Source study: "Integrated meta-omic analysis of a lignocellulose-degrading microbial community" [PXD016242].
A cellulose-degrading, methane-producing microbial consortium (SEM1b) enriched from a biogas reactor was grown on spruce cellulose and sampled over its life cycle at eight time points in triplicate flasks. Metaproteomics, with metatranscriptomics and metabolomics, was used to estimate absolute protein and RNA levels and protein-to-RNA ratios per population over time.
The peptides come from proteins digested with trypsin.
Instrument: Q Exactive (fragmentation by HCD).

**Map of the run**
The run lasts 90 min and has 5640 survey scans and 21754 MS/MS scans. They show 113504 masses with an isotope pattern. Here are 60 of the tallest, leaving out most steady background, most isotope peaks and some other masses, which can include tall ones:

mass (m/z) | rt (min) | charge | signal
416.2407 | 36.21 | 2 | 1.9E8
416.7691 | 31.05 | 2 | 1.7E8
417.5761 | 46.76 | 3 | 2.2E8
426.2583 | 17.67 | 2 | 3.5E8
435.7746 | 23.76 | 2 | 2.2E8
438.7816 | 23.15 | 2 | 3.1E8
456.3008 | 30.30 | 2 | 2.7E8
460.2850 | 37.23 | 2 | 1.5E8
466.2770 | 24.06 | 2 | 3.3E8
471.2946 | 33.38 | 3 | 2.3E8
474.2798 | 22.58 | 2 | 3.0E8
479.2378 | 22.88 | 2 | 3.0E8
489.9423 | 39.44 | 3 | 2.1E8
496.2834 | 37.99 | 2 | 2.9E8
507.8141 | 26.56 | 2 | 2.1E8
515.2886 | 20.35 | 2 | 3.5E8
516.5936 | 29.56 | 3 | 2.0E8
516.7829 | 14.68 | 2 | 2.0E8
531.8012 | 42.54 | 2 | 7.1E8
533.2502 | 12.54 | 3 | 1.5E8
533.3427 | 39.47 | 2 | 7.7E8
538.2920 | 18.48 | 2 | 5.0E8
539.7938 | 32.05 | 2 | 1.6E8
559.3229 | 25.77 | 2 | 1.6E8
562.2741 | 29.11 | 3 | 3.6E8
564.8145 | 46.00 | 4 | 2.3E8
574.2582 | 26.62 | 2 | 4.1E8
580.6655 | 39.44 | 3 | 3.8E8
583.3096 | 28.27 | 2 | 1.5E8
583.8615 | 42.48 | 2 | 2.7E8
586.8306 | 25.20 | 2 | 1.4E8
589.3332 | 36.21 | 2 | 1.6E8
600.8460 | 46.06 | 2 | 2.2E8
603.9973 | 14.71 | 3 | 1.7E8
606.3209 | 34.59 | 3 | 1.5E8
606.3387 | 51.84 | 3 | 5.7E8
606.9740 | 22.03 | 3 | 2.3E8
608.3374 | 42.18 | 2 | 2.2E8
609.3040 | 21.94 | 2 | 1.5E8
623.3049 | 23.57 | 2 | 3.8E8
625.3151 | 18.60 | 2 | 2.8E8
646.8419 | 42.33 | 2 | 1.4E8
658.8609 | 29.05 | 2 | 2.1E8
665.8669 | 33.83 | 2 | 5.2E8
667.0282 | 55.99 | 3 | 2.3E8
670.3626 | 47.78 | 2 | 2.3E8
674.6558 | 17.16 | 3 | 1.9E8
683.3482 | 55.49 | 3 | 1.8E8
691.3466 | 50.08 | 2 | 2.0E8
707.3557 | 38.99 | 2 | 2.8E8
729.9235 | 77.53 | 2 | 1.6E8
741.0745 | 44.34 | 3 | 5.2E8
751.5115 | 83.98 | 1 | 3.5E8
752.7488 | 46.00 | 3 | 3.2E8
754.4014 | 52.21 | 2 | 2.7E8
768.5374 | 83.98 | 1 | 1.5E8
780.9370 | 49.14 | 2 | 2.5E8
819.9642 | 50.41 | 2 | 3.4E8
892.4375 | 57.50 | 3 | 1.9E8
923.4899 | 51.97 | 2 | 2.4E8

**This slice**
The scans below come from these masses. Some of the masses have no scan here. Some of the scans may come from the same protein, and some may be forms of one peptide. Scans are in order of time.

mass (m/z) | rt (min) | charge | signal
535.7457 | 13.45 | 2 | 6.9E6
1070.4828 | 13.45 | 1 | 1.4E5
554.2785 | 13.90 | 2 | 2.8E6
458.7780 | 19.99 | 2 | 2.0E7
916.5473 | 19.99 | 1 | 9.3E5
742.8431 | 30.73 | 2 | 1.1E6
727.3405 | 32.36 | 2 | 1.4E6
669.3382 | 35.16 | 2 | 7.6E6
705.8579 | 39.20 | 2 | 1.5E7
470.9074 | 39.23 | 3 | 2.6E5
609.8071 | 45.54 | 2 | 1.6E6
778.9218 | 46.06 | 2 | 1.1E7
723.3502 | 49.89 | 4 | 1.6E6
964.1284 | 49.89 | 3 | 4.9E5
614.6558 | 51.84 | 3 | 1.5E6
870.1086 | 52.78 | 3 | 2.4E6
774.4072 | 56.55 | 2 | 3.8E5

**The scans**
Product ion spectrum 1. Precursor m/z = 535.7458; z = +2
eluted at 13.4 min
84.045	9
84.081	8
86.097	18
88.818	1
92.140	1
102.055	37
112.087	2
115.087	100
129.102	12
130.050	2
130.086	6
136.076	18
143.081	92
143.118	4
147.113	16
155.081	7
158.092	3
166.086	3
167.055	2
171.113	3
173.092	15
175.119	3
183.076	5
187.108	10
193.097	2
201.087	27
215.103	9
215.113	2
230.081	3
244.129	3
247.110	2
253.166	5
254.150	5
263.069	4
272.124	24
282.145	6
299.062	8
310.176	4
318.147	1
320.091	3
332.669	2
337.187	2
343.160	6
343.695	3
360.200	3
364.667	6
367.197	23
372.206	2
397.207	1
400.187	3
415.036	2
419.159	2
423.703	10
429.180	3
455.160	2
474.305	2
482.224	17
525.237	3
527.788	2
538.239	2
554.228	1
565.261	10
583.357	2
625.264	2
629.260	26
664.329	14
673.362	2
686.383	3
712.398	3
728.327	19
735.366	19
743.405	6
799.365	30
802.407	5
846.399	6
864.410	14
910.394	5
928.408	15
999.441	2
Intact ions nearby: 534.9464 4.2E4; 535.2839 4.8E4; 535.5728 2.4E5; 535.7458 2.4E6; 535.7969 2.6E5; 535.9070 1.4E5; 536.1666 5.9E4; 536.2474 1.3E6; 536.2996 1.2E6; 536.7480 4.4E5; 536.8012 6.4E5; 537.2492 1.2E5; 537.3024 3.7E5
Rank 1: AAEAVM(ox)DGYK (99%)
Annotation: 147.11 [y1] | 310.18 [y2] | 367.20 [y3] | 482.22 [y4] | 629.26 [y5] | 728.33 [y6] | 364.67 [y6^2] | 799.37 [y7] | 400.19 [y7^2] | 928.41 [y8] | 999.44 [y9] | 143.08 [b2] | 272.12 [b3] | 343.16 [b4] | 129.10 [y1-H2O] | 130.09 [y1-NH3] | 565.26 [y5-CH4SO] | 664.33 [y6-CH4SO] | 332.67 [y6-CH4SO^2] | 735.37 [y7-CH4SO] | 864.41 [y8-CH4SO] | 910.39 [y8-H2O] | 115.09 [a2] | 244.13 [a3] | 143.12 [int. AV-CO] | 171.11 [int. AV] | 173.09 [int. AE-CO] | 183.08 [int. AE-H2O] | 201.09 [int. AE] | 247.11 [int. VM(ox)] | 263.07 [int. M(ox)D] | 318.15 [int. AVM(ox)] | 320.09 [int. M(ox)DG] | 419.16 [int. VM(ox)DG] | 84.05 [imm E-H2O] | 84.08 [imm K-NH3] | 102.06 [imm E] | 136.08 [imm Y]

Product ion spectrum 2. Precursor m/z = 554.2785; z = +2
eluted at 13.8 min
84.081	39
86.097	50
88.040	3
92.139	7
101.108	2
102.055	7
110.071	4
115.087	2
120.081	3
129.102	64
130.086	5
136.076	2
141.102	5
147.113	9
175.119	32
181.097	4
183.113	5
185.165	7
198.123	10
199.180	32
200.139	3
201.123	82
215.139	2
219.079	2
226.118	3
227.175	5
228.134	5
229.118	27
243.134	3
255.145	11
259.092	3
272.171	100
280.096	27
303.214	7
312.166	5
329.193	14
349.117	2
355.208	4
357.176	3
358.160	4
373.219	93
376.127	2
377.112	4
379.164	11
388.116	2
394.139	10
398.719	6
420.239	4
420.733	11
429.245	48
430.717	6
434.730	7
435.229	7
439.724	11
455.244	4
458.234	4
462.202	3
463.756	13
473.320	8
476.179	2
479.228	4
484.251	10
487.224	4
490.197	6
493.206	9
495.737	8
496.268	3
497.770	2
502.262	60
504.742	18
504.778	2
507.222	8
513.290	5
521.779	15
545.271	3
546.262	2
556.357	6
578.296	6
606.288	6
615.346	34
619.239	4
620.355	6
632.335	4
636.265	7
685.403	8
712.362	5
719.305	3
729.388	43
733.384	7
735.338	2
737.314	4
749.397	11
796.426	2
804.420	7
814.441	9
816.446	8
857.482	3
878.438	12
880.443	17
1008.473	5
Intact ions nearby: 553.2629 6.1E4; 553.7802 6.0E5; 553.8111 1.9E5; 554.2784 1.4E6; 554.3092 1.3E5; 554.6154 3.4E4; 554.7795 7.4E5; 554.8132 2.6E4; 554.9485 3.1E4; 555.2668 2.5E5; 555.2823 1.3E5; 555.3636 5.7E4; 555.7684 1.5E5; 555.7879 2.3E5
Rank 1: DLEEM(ox)AVRK at M+1 (85%)
Annotation: 147.11 [y1] | 303.21 [y2] | 473.32 [y4] | 620.36 [y5] | 749.40 [y6] | 878.44 [y7] | 439.72 [y7^2] | 496.27 [y8^2] | 229.12 [b2] | 358.16 [b3] | 129.10 [y1-H2O] | 130.09 [y1-NH3] | 556.36 [y5-CH4SO] | 685.40 [y6-CH4SO] | 814.44 [y7-CH4SO] | 430.72 [y7-H2O^2] | 88.04 [a1] | 201.12 [a2] | 521.78 [precursor-CH4SO^2] | 545.27 [precursor-NH3^2] | 84.08 [imm K-NH3] | 86.10 [imm L/I] | 101.11 [imm K] | 102.06 [imm E]

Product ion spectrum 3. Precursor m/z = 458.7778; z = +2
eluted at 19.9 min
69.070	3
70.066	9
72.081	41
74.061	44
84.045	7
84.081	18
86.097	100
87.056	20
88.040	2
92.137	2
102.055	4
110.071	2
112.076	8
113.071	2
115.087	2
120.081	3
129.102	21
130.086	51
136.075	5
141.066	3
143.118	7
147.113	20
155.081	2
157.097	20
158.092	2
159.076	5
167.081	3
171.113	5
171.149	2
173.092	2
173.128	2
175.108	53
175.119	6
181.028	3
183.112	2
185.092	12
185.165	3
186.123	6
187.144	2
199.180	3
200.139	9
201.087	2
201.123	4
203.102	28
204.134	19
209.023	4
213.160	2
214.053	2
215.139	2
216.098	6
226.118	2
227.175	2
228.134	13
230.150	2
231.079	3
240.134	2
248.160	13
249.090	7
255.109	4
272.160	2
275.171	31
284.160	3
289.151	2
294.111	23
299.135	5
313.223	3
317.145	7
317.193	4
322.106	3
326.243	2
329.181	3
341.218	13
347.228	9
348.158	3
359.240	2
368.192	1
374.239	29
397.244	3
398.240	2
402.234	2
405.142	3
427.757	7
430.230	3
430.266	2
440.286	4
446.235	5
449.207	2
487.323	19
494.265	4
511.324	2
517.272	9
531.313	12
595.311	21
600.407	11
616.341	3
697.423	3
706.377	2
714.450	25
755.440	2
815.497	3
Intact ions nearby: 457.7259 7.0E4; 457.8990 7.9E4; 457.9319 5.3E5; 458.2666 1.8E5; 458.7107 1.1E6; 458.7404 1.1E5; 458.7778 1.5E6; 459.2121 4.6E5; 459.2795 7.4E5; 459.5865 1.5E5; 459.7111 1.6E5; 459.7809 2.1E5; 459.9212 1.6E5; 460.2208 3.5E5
Rank 1: TTNLIVAGK (99%)
Annotation: 147.11 [y1] | 204.13 [y2] | 275.17 [y3] | 374.24 [y4] | 487.32 [y5] | 600.41 [y6] | 714.45 [y7] | 815.50 [y8] | 203.10 [b2] | 317.15 [b3] | 430.23 [b4] | 129.10 [y1-H2O] | 130.09 [y1-NH3] | 186.12 [y2-H2O] | 697.42 [y7-NH3] | 185.09 [b2-H2O] | 299.14 [b3-H2O] | 74.06 [a1] | 175.11 [a2] | 289.15 [a3] | 402.23 [a4] | 143.12 [int. VA-CO] | 171.11 [int. VA] | 185.17 [int. IV-CO] | 199.18 [int. LI-CO] | 200.14 [int. NL-CO] | 213.16 [int. IV] | 216.10 [int. TN] | 227.18 [int. LI] | 228.13 [int. NL] | 326.24 [int. LIV] | 329.18 [int. TNL] | 341.22 [int. NLI] | 440.29 [int. NLIV] | 72.08 [imm V] | 84.08 [imm K-NH3] | 86.10 [imm L/I] | 87.06 [imm N]

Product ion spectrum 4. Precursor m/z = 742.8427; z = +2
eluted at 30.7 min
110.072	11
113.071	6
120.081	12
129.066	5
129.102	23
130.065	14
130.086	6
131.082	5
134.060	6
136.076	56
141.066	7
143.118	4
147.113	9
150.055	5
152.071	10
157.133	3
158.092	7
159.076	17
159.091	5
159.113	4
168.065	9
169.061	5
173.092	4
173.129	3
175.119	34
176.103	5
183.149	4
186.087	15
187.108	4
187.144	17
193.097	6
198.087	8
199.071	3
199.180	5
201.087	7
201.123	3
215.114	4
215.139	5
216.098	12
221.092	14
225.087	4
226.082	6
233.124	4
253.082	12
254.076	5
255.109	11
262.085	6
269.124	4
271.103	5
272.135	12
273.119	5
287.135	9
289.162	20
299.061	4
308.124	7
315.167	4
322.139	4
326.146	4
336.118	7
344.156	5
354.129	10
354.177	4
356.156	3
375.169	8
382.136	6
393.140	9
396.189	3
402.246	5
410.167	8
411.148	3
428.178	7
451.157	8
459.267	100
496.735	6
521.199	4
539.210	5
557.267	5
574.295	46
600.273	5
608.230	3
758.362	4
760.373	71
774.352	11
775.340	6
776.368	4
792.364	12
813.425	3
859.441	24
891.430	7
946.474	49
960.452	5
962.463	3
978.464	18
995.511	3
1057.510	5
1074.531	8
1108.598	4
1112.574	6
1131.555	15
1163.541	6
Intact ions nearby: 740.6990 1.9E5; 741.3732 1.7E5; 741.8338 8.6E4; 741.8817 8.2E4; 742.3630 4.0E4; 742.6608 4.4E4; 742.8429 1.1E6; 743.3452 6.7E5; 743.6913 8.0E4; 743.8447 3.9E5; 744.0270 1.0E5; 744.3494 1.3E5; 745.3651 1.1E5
Rank 1: no reliable match

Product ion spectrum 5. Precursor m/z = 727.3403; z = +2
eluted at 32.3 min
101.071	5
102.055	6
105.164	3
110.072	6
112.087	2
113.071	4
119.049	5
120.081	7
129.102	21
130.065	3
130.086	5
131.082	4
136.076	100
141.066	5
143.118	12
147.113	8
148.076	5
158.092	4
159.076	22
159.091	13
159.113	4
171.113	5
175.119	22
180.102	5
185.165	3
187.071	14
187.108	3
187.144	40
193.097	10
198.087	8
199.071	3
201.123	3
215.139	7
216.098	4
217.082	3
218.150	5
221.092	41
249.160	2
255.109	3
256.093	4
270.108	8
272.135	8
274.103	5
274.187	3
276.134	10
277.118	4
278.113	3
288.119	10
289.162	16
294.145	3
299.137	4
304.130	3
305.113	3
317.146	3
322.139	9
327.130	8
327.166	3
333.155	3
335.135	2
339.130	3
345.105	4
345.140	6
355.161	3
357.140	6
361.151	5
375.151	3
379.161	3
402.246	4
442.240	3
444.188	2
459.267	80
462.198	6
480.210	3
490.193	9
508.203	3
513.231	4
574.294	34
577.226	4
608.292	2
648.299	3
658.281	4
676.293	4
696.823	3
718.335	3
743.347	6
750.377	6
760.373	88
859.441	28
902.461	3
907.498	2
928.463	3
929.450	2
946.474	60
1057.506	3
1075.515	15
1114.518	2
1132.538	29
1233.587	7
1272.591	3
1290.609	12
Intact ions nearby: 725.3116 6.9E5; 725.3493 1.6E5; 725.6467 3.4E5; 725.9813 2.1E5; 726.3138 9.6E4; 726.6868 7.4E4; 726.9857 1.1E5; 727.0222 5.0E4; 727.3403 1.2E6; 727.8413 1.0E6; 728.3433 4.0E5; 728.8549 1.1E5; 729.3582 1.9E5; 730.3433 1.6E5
Rank 1: YGTGQ(deam)SVWDGINR (99%)
Annotation: 175.12 [y1] | 289.16 [y2] | 402.25 [y3] | 459.27 [y4] | 574.29 [y5] | 760.37 [y6] | 859.44 [y7] | 946.47 [y8] | 1075.52 [y9] | 1132.54 [y10] | 1233.59 [y11] | 1290.61 [y12] | 221.09 [b2] | 322.14 [b3] | 379.16 [b4] | 508.20 [b5] | 158.09 [y1-NH3] | 272.14 [y2-NH3] | 442.24 [y4-NH3] | 743.35 [y6-NH3] | 928.46 [y8-H2O] | 929.45 [y8-NH3] | 1057.51 [y9-H2O] | 1114.52 [y10-H2O] | 608.29 [y11-H2O^2] | 1272.59 [y12-H2O] | 304.13 [b3-H2O] | 361.15 [b4-H2O] | 490.19 [b5-H2O] | 577.23 [b6-H2O] | 676.29 [b7-H2O] | 193.10 [a2] | 294.15 [a3] | 480.21 [a5] | 718.34 [precursor-H2O^2] | 131.08 [int. GT-CO] | 141.07 [int. GT-H2O] | 143.12 [int. GI-CO] | 159.08 [int. GT] | 159.11 [int. SV-CO] | 171.11 [int. GI] | 187.07 [int. GQ(deam)] | 187.11 [int. SV] | 198.09 [int. GTG-H2O] | 199.07 [int. Q(deam)S-H2O] | 216.10 [int. GTG] | 217.08 [int. Q(deam)S] | 256.09 [int. GQ(deam)S-H2O] | 270.11 [int. TGQ(deam)-H2O] | 274.10 [int. GQ(deam)S] | 288.12 [int. TGQ(deam)] | 345.14 [int. GTGQ(deam)] | 375.15 [int. TGQ(deam)S] | 112.09 [imm R-NH3] | 136.08 [imm Y] | 159.09 [imm W]

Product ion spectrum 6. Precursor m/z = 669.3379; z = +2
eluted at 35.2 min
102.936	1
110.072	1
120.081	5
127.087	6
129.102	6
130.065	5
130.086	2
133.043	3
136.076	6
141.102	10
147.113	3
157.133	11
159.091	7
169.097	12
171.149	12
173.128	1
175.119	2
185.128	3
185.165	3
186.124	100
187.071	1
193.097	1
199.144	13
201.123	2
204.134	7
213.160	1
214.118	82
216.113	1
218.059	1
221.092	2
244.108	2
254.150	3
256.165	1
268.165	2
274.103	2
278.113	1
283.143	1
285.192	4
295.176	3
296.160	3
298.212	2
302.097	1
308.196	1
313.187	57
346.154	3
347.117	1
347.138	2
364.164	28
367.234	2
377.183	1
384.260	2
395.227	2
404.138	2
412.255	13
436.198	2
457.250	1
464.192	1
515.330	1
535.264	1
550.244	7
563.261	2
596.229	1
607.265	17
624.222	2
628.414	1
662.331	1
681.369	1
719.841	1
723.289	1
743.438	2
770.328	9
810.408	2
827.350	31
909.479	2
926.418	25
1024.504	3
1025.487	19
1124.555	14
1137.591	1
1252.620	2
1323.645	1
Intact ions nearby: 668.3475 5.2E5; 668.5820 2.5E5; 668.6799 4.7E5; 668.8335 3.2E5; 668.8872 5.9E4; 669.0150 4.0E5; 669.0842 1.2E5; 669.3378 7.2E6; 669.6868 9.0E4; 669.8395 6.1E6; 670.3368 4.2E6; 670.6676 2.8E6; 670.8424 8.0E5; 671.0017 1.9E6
Rank 1: NVVVVGYGWC(cam)GK (99%)
Annotation: 147.11 [y1] | 204.13 [y2] | 364.16 [y3] | 550.24 [y4] | 607.27 [y5] | 770.33 [y6] | 827.35 [y7] | 926.42 [y8] | 1025.49 [y9] | 1124.56 [y10] | 214.12 [b2] | 313.19 [b3] | 412.26 [b4] | 129.10 [y1-H2O] | 130.09 [y1-NH3] | 346.15 [y3-H2O] | 347.14 [y3-NH3] | 295.18 [b3-H2O] | 296.16 [b3-NH3] | 395.23 [b4-NH3] | 186.12 [a2] | 285.19 [a3] | 384.26 [a4] | 171.15 [int. VV-CO] | 193.10 [int. GY-CO] | 199.14 [int. VV] | 216.11 [int. GW-CO] | 218.06 [int. C(cam)G] | 221.09 [int. GY] | 244.11 [int. GW] | 278.11 [int. GYG] | 298.21 [int. VVV] | 347.12 [int. WC(cam)] | 377.18 [int. VGYG] | 404.14 [int. GWC(cam)] | 464.19 [int. GYGW] | 133.04 [imm C(cam)] | 136.08 [imm Y] | 159.09 [imm W]
Likely also present: AIADSLDADIDVESYKQR/3 at m/z 670.33, with 175.12 [y1] | 185.13 [b2] | 256.17 [b3] | 681.37 [y5] | 810.41 [y6] | 909.48 [y7] | 1024.50 [y8] | 1137.59 [y9] | 1252.62 [y10] | 1323.65 [y11]

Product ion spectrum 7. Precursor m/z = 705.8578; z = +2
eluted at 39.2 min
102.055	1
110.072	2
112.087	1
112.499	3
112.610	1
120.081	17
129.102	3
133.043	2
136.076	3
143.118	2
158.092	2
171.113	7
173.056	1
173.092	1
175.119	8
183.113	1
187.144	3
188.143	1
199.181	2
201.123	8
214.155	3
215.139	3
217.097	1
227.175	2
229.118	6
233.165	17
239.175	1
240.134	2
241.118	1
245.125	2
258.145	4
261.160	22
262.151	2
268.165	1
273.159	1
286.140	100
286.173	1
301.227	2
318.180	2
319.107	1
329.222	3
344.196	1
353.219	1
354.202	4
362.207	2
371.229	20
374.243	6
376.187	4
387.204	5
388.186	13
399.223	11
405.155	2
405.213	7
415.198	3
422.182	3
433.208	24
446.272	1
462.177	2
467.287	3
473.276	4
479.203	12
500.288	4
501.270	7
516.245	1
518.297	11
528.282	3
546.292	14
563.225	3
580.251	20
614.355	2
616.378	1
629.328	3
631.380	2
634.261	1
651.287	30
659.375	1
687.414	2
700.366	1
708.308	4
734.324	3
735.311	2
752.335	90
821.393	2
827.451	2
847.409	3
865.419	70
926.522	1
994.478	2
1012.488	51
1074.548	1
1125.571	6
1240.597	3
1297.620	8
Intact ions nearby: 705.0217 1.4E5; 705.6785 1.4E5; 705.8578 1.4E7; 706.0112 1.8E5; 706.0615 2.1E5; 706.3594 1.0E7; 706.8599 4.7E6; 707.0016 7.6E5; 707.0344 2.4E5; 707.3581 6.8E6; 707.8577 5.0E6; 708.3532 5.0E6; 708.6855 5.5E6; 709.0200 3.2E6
Rank 1: IGDLFITATGC(cam)SR (99%)
Annotation: 175.12 [y1] | 262.15 [y2] | 422.18 [y3] | 479.20 [y4] | 580.25 [y5] | 651.29 [y6] | 752.34 [y7] | 865.42 [y8] | 1012.49 [y9] | 1125.57 [y10] | 1240.60 [y11] | 1297.62 [y12] | 171.11 [b2] | 286.14 [b3] | 399.22 [b4] | 546.29 [b5] | 659.38 [b6] | 158.09 [y1-NH3] | 245.13 [y2-NH3] | 405.16 [y3-NH3] | 462.18 [y4-NH3] | 563.23 [y5-NH3] | 634.26 [y6-NH3] | 734.32 [y7-H2O] | 735.31 [y7-NH3] | 847.41 [y8-H2O] | 994.48 [y9-H2O] | 528.28 [b5-H2O] | 143.12 [a2] | 258.15 [a3] | 371.23 [a4] | 518.30 [a5] | 631.38 [a6] | 173.06 [int. GD] | 173.09 [int. TA] | 187.14 [int. IT-CO] | 201.12 [int. DL-CO] | 215.14 [int. IT] | 229.12 [int. DL] | 233.17 [int. LF-CO] | 261.16 [int. LF] | 268.17 [int. ITA-H2O] | 286.17 [int. ITA] | 319.11 [int. TGC(cam)] | 344.20 [int. FIT-H2O] | 362.21 [int. FIT] | 374.24 [int. LFI] | 376.19 [int. DLF] | 433.21 [int. GDLF] | 112.09 [imm R-NH3] | 120.08 [imm F] | 133.04 [imm C(cam)]

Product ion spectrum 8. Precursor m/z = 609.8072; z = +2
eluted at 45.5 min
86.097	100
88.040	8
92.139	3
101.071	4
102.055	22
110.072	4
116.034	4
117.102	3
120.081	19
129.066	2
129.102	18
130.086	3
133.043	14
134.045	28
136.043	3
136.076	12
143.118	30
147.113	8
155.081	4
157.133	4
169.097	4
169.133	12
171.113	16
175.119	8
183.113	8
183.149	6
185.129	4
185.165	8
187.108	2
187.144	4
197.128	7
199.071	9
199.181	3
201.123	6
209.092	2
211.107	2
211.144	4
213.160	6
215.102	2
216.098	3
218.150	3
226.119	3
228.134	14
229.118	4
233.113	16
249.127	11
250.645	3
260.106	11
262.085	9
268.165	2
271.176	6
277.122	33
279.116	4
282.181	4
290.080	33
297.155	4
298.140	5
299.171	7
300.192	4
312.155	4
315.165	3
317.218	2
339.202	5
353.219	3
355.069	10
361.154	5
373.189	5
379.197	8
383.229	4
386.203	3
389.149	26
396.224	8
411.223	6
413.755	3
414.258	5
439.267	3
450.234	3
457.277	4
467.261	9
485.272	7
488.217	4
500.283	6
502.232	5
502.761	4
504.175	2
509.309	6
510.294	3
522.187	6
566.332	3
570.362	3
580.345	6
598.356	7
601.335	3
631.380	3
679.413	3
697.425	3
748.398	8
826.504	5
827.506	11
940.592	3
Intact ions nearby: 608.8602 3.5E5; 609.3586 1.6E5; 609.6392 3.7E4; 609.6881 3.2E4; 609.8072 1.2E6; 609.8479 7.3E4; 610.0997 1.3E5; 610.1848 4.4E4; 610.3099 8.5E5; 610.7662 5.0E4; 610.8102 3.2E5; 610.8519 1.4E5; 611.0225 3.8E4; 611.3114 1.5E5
Rank 1: GLGASVIVC(cam)EVD (99%)
Annotation: 134.05 [y1] | 233.11 [y2] | 522.19 [y4] | 171.11 [b2] | 228.13 [b3] | 299.17 [b4] | 386.20 [b5] | 485.27 [b6] | 598.36 [b7] | 697.43 [b8] | 116.03 [y1-H2O] | 215.10 [y2-H2O] | 504.18 [y4-H2O] | 467.26 [b6-H2O] | 580.35 [b7-H2O] | 679.41 [b8-H2O] | 143.12 [a2] | 271.18 [a4] | 457.28 [a6] | 570.36 [a7] | 216.10 [int. GAS] | 282.18 [int. SVI-H2O] | 300.19 [int. SVI] | 315.17 [int. GASV] | 373.19 [int. IVC(cam)] | 389.15 [int. VC(cam)E] | 488.22 [int. VC(cam)EV] | 502.23 [int. IVC(cam)E] | 86.10 [imm L/I] | 88.04 [imm D] | 102.06 [imm E] | 133.04 [imm C(cam)]

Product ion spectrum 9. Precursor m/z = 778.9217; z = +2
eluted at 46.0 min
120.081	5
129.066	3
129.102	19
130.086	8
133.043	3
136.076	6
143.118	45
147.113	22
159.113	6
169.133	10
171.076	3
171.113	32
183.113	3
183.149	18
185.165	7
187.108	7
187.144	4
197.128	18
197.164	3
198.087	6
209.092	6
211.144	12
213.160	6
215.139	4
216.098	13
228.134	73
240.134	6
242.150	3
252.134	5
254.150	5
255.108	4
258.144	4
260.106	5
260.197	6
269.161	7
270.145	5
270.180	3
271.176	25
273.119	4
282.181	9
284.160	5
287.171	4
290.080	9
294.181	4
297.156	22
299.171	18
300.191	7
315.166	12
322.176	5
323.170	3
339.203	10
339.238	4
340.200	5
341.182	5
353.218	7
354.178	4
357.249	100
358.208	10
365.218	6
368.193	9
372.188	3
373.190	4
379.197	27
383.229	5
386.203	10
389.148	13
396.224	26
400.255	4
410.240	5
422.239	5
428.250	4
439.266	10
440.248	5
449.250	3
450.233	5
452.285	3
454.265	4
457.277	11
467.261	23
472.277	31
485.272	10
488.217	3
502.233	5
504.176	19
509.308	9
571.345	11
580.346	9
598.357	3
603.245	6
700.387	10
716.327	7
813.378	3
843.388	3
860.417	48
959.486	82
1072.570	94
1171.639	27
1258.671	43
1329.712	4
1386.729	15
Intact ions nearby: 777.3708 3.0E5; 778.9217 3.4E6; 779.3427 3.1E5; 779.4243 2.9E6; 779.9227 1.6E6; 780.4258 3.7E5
Against scan 8, this peptide measures about 338.23 Da heavier. Recurring here: that scan's b2, b3, b4, b5, b6 and b7. Moved by the same mass: scan 8's y1 to 472.28 (y4 here), y2 to 571.35 (y5 here), y4 to 860.42 (y7 here).
Rank 1: GLGASVIVC(cam)EVDPIK (99%)
Annotation: 147.11 [y1] | 260.20 [y2] | 357.25 [y3] | 472.28 [y4] | 571.35 [y5] | 700.39 [y6] | 860.42 [y7] | 959.49 [y8] | 1072.57 [y9] | 1171.64 [y10] | 1258.67 [y11] | 1329.71 [y12] | 1386.73 [y13] | 171.11 [b2] | 228.13 [b3] | 299.17 [b4] | 386.20 [b5] | 485.27 [b6] | 598.36 [b7] | 129.10 [y1-H2O] | 130.09 [y1-NH3] | 339.24 [y3-H2O] | 454.27 [y4-H2O] | 843.39 [y7-NH3] | 368.19 [b5-H2O] | 467.26 [b6-H2O] | 580.35 [b7-H2O] | 143.12 [a2] | 271.18 [a4] | 358.21 [a5] | 457.28 [a6] | 129.07 [int. GA] | 159.11 [int. SV-CO] | 183.15 [int. PI-CO] | 185.17 [int. VI-CO] | 187.11 [int. SV] | 198.09 [int. GAS-H2O] | 211.14 [int. PI] | 213.16 [int. VI] | 216.10 [int. GAS] | 240.13 [int. ASV-H2O] | 242.15 [int. LGA] | 258.14 [int. ASV] | 260.11 [int. VC(cam)] | 282.18 [int. SVI-H2O] | 290.08 [int. C(cam)E] | 300.19 [int. SVI] | 315.17 [int. GASV] | 373.19 [int. IVC(cam)] | 389.15 [int. VC(cam)E] | 488.22 [int. VC(cam)EV] | 502.23 [int. IVC(cam)E] | 504.18 [int. C(cam)EVD] | 133.04 [imm C(cam)]

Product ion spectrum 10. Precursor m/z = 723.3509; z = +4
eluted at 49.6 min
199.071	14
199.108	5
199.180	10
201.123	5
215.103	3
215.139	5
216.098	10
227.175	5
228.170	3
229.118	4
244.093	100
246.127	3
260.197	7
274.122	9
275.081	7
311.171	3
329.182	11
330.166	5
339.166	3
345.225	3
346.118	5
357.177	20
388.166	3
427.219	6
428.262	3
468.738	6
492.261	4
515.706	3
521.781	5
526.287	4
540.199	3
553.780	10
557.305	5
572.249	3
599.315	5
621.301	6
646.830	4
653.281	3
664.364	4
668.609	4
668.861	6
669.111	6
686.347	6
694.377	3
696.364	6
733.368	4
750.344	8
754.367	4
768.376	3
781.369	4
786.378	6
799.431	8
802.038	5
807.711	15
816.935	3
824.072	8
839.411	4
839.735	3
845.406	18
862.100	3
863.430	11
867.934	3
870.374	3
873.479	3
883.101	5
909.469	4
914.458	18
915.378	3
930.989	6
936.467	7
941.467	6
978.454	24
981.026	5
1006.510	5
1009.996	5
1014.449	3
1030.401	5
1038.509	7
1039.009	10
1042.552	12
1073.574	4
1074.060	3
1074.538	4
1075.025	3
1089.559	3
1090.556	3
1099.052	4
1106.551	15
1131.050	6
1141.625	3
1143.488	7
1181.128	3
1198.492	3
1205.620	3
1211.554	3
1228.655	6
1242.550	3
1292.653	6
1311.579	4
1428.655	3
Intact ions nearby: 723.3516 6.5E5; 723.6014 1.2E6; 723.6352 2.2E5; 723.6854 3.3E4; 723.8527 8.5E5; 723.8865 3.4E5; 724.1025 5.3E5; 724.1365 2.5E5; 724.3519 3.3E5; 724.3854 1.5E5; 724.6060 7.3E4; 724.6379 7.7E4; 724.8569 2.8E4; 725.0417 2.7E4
Rank 1: DGAILC(cam)NAGHFDVEVSVKDLEEM(ox)AVR (99%)
Annotation: 345.23 [y3] | 492.26 [y4] | 621.30 [y5] | 750.34 [y6] | 863.43 [y7] | 978.45 [y8] | 1106.55 [y9] | 553.78 [y9^2] | 1205.62 [y10] | 1292.65 [y11] | 646.83 [y11^2] | 696.36 [y12^2] | 867.93 [y15^2] | 941.47 [y16^2] | 1010.00 [y17^2] | 1038.51 [y18^2] | 1131.05 [y20^2] | 754.37 [y20^3] | 807.71 [y21^3] | 845.41 [y22^3] | 883.10 [y23^3] | 244.09 [b3] | 357.18 [b4] | 428.26 [y4-CH4SO] | 557.31 [y5-CH4SO] | 686.35 [y6-CH4SO] | 799.43 [y7-CH4SO] | 914.46 [y8-CH4SO] | 1042.55 [y9-CH4SO] | 521.78 [y9-CH4SO^2] | 1141.63 [y10-CH4SO] | 1228.66 [y11-CH4SO] | 664.36 [y12-CH4SO^2] | 909.47 [y16-CH4SO^2] | 1006.51 [y18-CH4SO^2] | 1099.05 [y20-CH4SO^2] | 339.17 [b4-H2O] | 216.10 [a3] | 329.18 [a4] | 199.18 [int. IL-CO] | 201.12 [int. VE-CO] | 215.10 [int. DV] | 227.18 [int. IL] | 228.17 [int. VK] | 229.12 [int. VE] | 246.13 [int. LC(cam)-CO] | 274.12 [int. LC(cam)] | 275.08 [int. C(cam)N] | 346.12 [int. C(cam)NA] | 388.17 [int. LC(cam)N] | 1039.01 [y18^2 13C]

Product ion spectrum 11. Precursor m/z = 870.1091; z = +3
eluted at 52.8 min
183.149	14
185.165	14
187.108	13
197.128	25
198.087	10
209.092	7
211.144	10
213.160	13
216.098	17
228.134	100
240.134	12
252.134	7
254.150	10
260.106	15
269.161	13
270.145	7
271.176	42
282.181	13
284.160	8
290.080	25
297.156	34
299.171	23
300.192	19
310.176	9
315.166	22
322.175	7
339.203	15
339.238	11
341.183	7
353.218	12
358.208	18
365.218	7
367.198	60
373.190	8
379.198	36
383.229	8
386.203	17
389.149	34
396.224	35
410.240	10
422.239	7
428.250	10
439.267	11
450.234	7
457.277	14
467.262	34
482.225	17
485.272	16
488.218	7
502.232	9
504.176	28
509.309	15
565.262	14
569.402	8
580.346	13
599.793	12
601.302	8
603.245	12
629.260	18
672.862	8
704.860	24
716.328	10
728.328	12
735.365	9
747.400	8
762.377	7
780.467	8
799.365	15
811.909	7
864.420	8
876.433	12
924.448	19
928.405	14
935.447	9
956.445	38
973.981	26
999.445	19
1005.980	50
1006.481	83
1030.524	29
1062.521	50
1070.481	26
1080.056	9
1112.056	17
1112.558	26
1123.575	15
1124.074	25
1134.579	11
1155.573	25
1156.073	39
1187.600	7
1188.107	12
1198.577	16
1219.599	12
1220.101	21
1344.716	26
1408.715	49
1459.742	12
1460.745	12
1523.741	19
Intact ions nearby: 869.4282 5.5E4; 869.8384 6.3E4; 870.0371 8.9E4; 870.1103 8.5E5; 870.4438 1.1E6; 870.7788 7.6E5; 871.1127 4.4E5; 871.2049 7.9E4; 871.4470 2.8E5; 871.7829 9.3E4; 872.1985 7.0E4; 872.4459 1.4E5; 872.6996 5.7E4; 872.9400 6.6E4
Relative to scan 1, this peptide measures about 1537.83 Da heavier. Shared peaks include scan 1's y2, y3, y4, y5, y6, y7, y8 and y9.
Rank 1: GLGASVIVC(cam)EVDPIKAAEAVM(ox)DGYK (99%)
Annotation: 310.18 [y2] | 367.20 [y3] | 482.23 [y4] | 629.26 [y5] | 728.33 [y6] | 799.37 [y7] | 928.41 [y8] | 999.45 [y9] | 1070.48 [y10] | 1198.58 [y11] | 599.79 [y11^2] | 1408.72 [y13] | 704.86 [y13^2] | 1523.74 [y14] | 762.38 [y14^2] | 811.91 [y15^2] | 876.43 [y16^2] | 956.45 [y17^2] | 1005.98 [y18^2] | 1062.52 [y19^2] | 1112.06 [y20^2] | 1155.57 [y21^2] | 1219.60 [y23^2] | 228.13 [b3] | 299.17 [b4] | 386.20 [b5] | 485.27 [b6] | 565.26 [y5-CH4SO] | 735.37 [y7-CH4SO] | 935.45 [y9-CH4SO] | 1006.48 [y10-CH4SO] | 1134.58 [y11-CH4SO] | 1344.72 [y13-CH4SO] | 672.86 [y13-CH4SO^2] | 1459.74 [y14-CH4SO] | 924.45 [y17-CH4SO^2] | 973.98 [y18-CH4SO^2] | 1030.52 [y19-CH4SO^2] | 1080.06 [y20-CH4SO^2] | 1123.58 [y21-CH4SO^2] | 1187.60 [y23-CH4SO^2] | 467.26 [b6-H2O] | 580.35 [b7-H2O] | 1112.56 [b22-H2O^2] | 271.18 [a4] | 358.21 [a5] | 457.28 [a6] | 183.15 [int. PI-CO] | 185.17 [int. VI-CO] | 187.11 [int. SV] | 198.09 [int. GAS-H2O] | 211.14 [int. PI] | 213.16 [int. VI] | 216.10 [int. GAS] | 260.11 [int. VC(cam)] | 282.18 [int. SVI-H2O] | 290.08 [int. C(cam)E] | 300.19 [int. SVI] | 315.17 [int. GASV] | 339.24 [int. PIK] | 373.19 [int. IVC(cam)] | 389.15 [int. VC(cam)E] | 488.22 [int. VC(cam)EV] | 502.23 [int. IVC(cam)E] | 504.18 [int. C(cam)EVD] | 1124.07 [y21-CH4SO^2 13C] | 1156.07 [y21^2 13C] | 1188.11 [y23-CH4SO^2 13C] | 1220.10 [y23^2 13C] | 1460.75 [y14-CH4SO 13C]

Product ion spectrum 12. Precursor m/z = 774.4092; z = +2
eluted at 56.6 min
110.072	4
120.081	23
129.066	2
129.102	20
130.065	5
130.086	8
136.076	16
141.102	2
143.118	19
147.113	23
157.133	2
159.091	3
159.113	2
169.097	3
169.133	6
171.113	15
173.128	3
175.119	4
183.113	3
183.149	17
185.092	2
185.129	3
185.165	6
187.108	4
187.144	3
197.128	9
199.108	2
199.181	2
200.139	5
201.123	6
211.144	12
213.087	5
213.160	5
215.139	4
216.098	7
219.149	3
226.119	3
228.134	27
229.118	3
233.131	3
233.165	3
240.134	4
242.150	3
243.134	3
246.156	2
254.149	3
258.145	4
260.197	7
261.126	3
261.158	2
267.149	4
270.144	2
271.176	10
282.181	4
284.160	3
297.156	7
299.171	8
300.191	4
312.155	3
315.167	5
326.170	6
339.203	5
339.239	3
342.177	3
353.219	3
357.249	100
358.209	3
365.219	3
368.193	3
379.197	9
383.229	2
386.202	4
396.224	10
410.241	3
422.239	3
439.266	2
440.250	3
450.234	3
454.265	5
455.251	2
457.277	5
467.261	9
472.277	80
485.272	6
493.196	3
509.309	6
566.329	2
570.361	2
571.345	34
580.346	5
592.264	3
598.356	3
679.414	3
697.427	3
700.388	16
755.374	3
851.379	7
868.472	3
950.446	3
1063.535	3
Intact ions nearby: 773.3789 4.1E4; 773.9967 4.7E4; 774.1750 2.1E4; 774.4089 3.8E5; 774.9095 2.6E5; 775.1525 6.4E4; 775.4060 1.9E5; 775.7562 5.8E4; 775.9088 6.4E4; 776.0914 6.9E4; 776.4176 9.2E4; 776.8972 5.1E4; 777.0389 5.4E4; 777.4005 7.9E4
Relative to scan 9, the neutral mass is about 9.02 Da lighter. Shared peaks include scan 9's b6, b7, y1, y2, y3, y4, y5 and y6. Shifted by that mass: scan 9's y7 to 851.38, y8 to 950.45, y9 to 1063.54.
Rank 1: GLGASVIVC(triox)EVDPIK (90%)
Annotation: 147.11 [y1] | 260.20 [y2] | 357.25 [y3] | 472.28 [y4] | 571.35 [y5] | 700.39 [y6] | 851.38 [y7] | 950.45 [y8] | 1063.54 [y9] | 171.11 [b2] | 228.13 [b3] | 299.17 [b4] | 386.20 [b5] | 485.27 [b6] | 598.36 [b7] | 697.43 [b8] | 129.10 [y1-H2O] | 130.09 [y1-NH3] | 339.24 [y3-H2O] | 454.27 [y4-H2O] | 455.25 [y4-NH3] | 368.19 [b5-H2O] | 467.26 [b6-H2O] | 580.35 [b7-H2O] | 679.41 [b8-H2O] | 143.12 [a2] | 200.14 [a3] | 271.18 [a4] | 358.21 [a5] | 457.28 [a6] | 570.36 [a7] | 129.07 [int. GA] | 159.11 [int. SV-CO] | 169.10 [int. SV-H2O] | 183.15 [int. PI-CO] | 185.09 [int. DP-CO] | 185.17 [int. VI-CO] | 187.11 [int. SV] | 201.12 [int. EV-CO] | 211.14 [int. PI] | 213.09 [int. DP] | 213.16 [int. VI] | 216.10 [int. GAS] | 229.12 [int. EV] | 240.13 [int. ASV-H2O] | 242.15 [int. LGA] | 258.15 [int. ASV] | 282.18 [int. SVI-H2O] | 300.19 [int. SVI] | 312.16 [int. VDP] | 315.17 [int. GASV] | 326.17 [int. DPI] | 493.20 [int. IVC(triox)E]

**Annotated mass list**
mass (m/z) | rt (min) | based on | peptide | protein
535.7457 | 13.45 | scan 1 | AAEAVM(ox)DGYK | ahcY
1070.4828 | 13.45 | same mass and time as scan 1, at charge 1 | AAEAVM(ox)DGYK | ahcY
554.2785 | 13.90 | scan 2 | DLEEM(ox)AVRK at M+1 | ahcY
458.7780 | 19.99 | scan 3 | TTNLIVAGK | ahcY
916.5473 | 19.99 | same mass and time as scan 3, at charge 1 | TTNLIVAGK | ahcY
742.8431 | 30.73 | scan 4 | unknown | -
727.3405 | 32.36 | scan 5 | YGTGQ(deam)SVWDGINR | ahcY
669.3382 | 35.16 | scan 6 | NVVVVGYGWC(cam)GK | ahcY
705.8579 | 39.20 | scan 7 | IGDLFITATGC(cam)SR | ahcY
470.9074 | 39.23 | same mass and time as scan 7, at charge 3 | IGDLFITATGC(cam)SR | ahcY
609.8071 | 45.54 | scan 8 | GLGASVIVC(cam)EVD | ahcY
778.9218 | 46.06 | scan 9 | GLGASVIVC(cam)EVDPIK | ahcY
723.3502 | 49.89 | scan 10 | DGAILC(cam)NAGHFDVEVSVKDLEEM(ox)AVR | ahcY
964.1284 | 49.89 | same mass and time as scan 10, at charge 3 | DGAILC(cam)NAGHFDVEVSVKDLEEM(ox)AVR | ahcY
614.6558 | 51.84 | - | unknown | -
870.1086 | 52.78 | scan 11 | GLGASVIVC(cam)EVDPIKAAEAVM(ox)DGYK | ahcY
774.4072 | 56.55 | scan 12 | GLGASVIVC(triox)EVDPIK | ahcY

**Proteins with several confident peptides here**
- Scans 1, 2, 3, 5, 6, 7, 8, 9, 10, 11 and 12: 10 peptides of Adenosylhomocysteinase (ahcY, A3DEQ3, Acetivibrio thermocellus). These scans cover residues 186-219, 227-251, 261-273 and 285-311 of its 414 residues.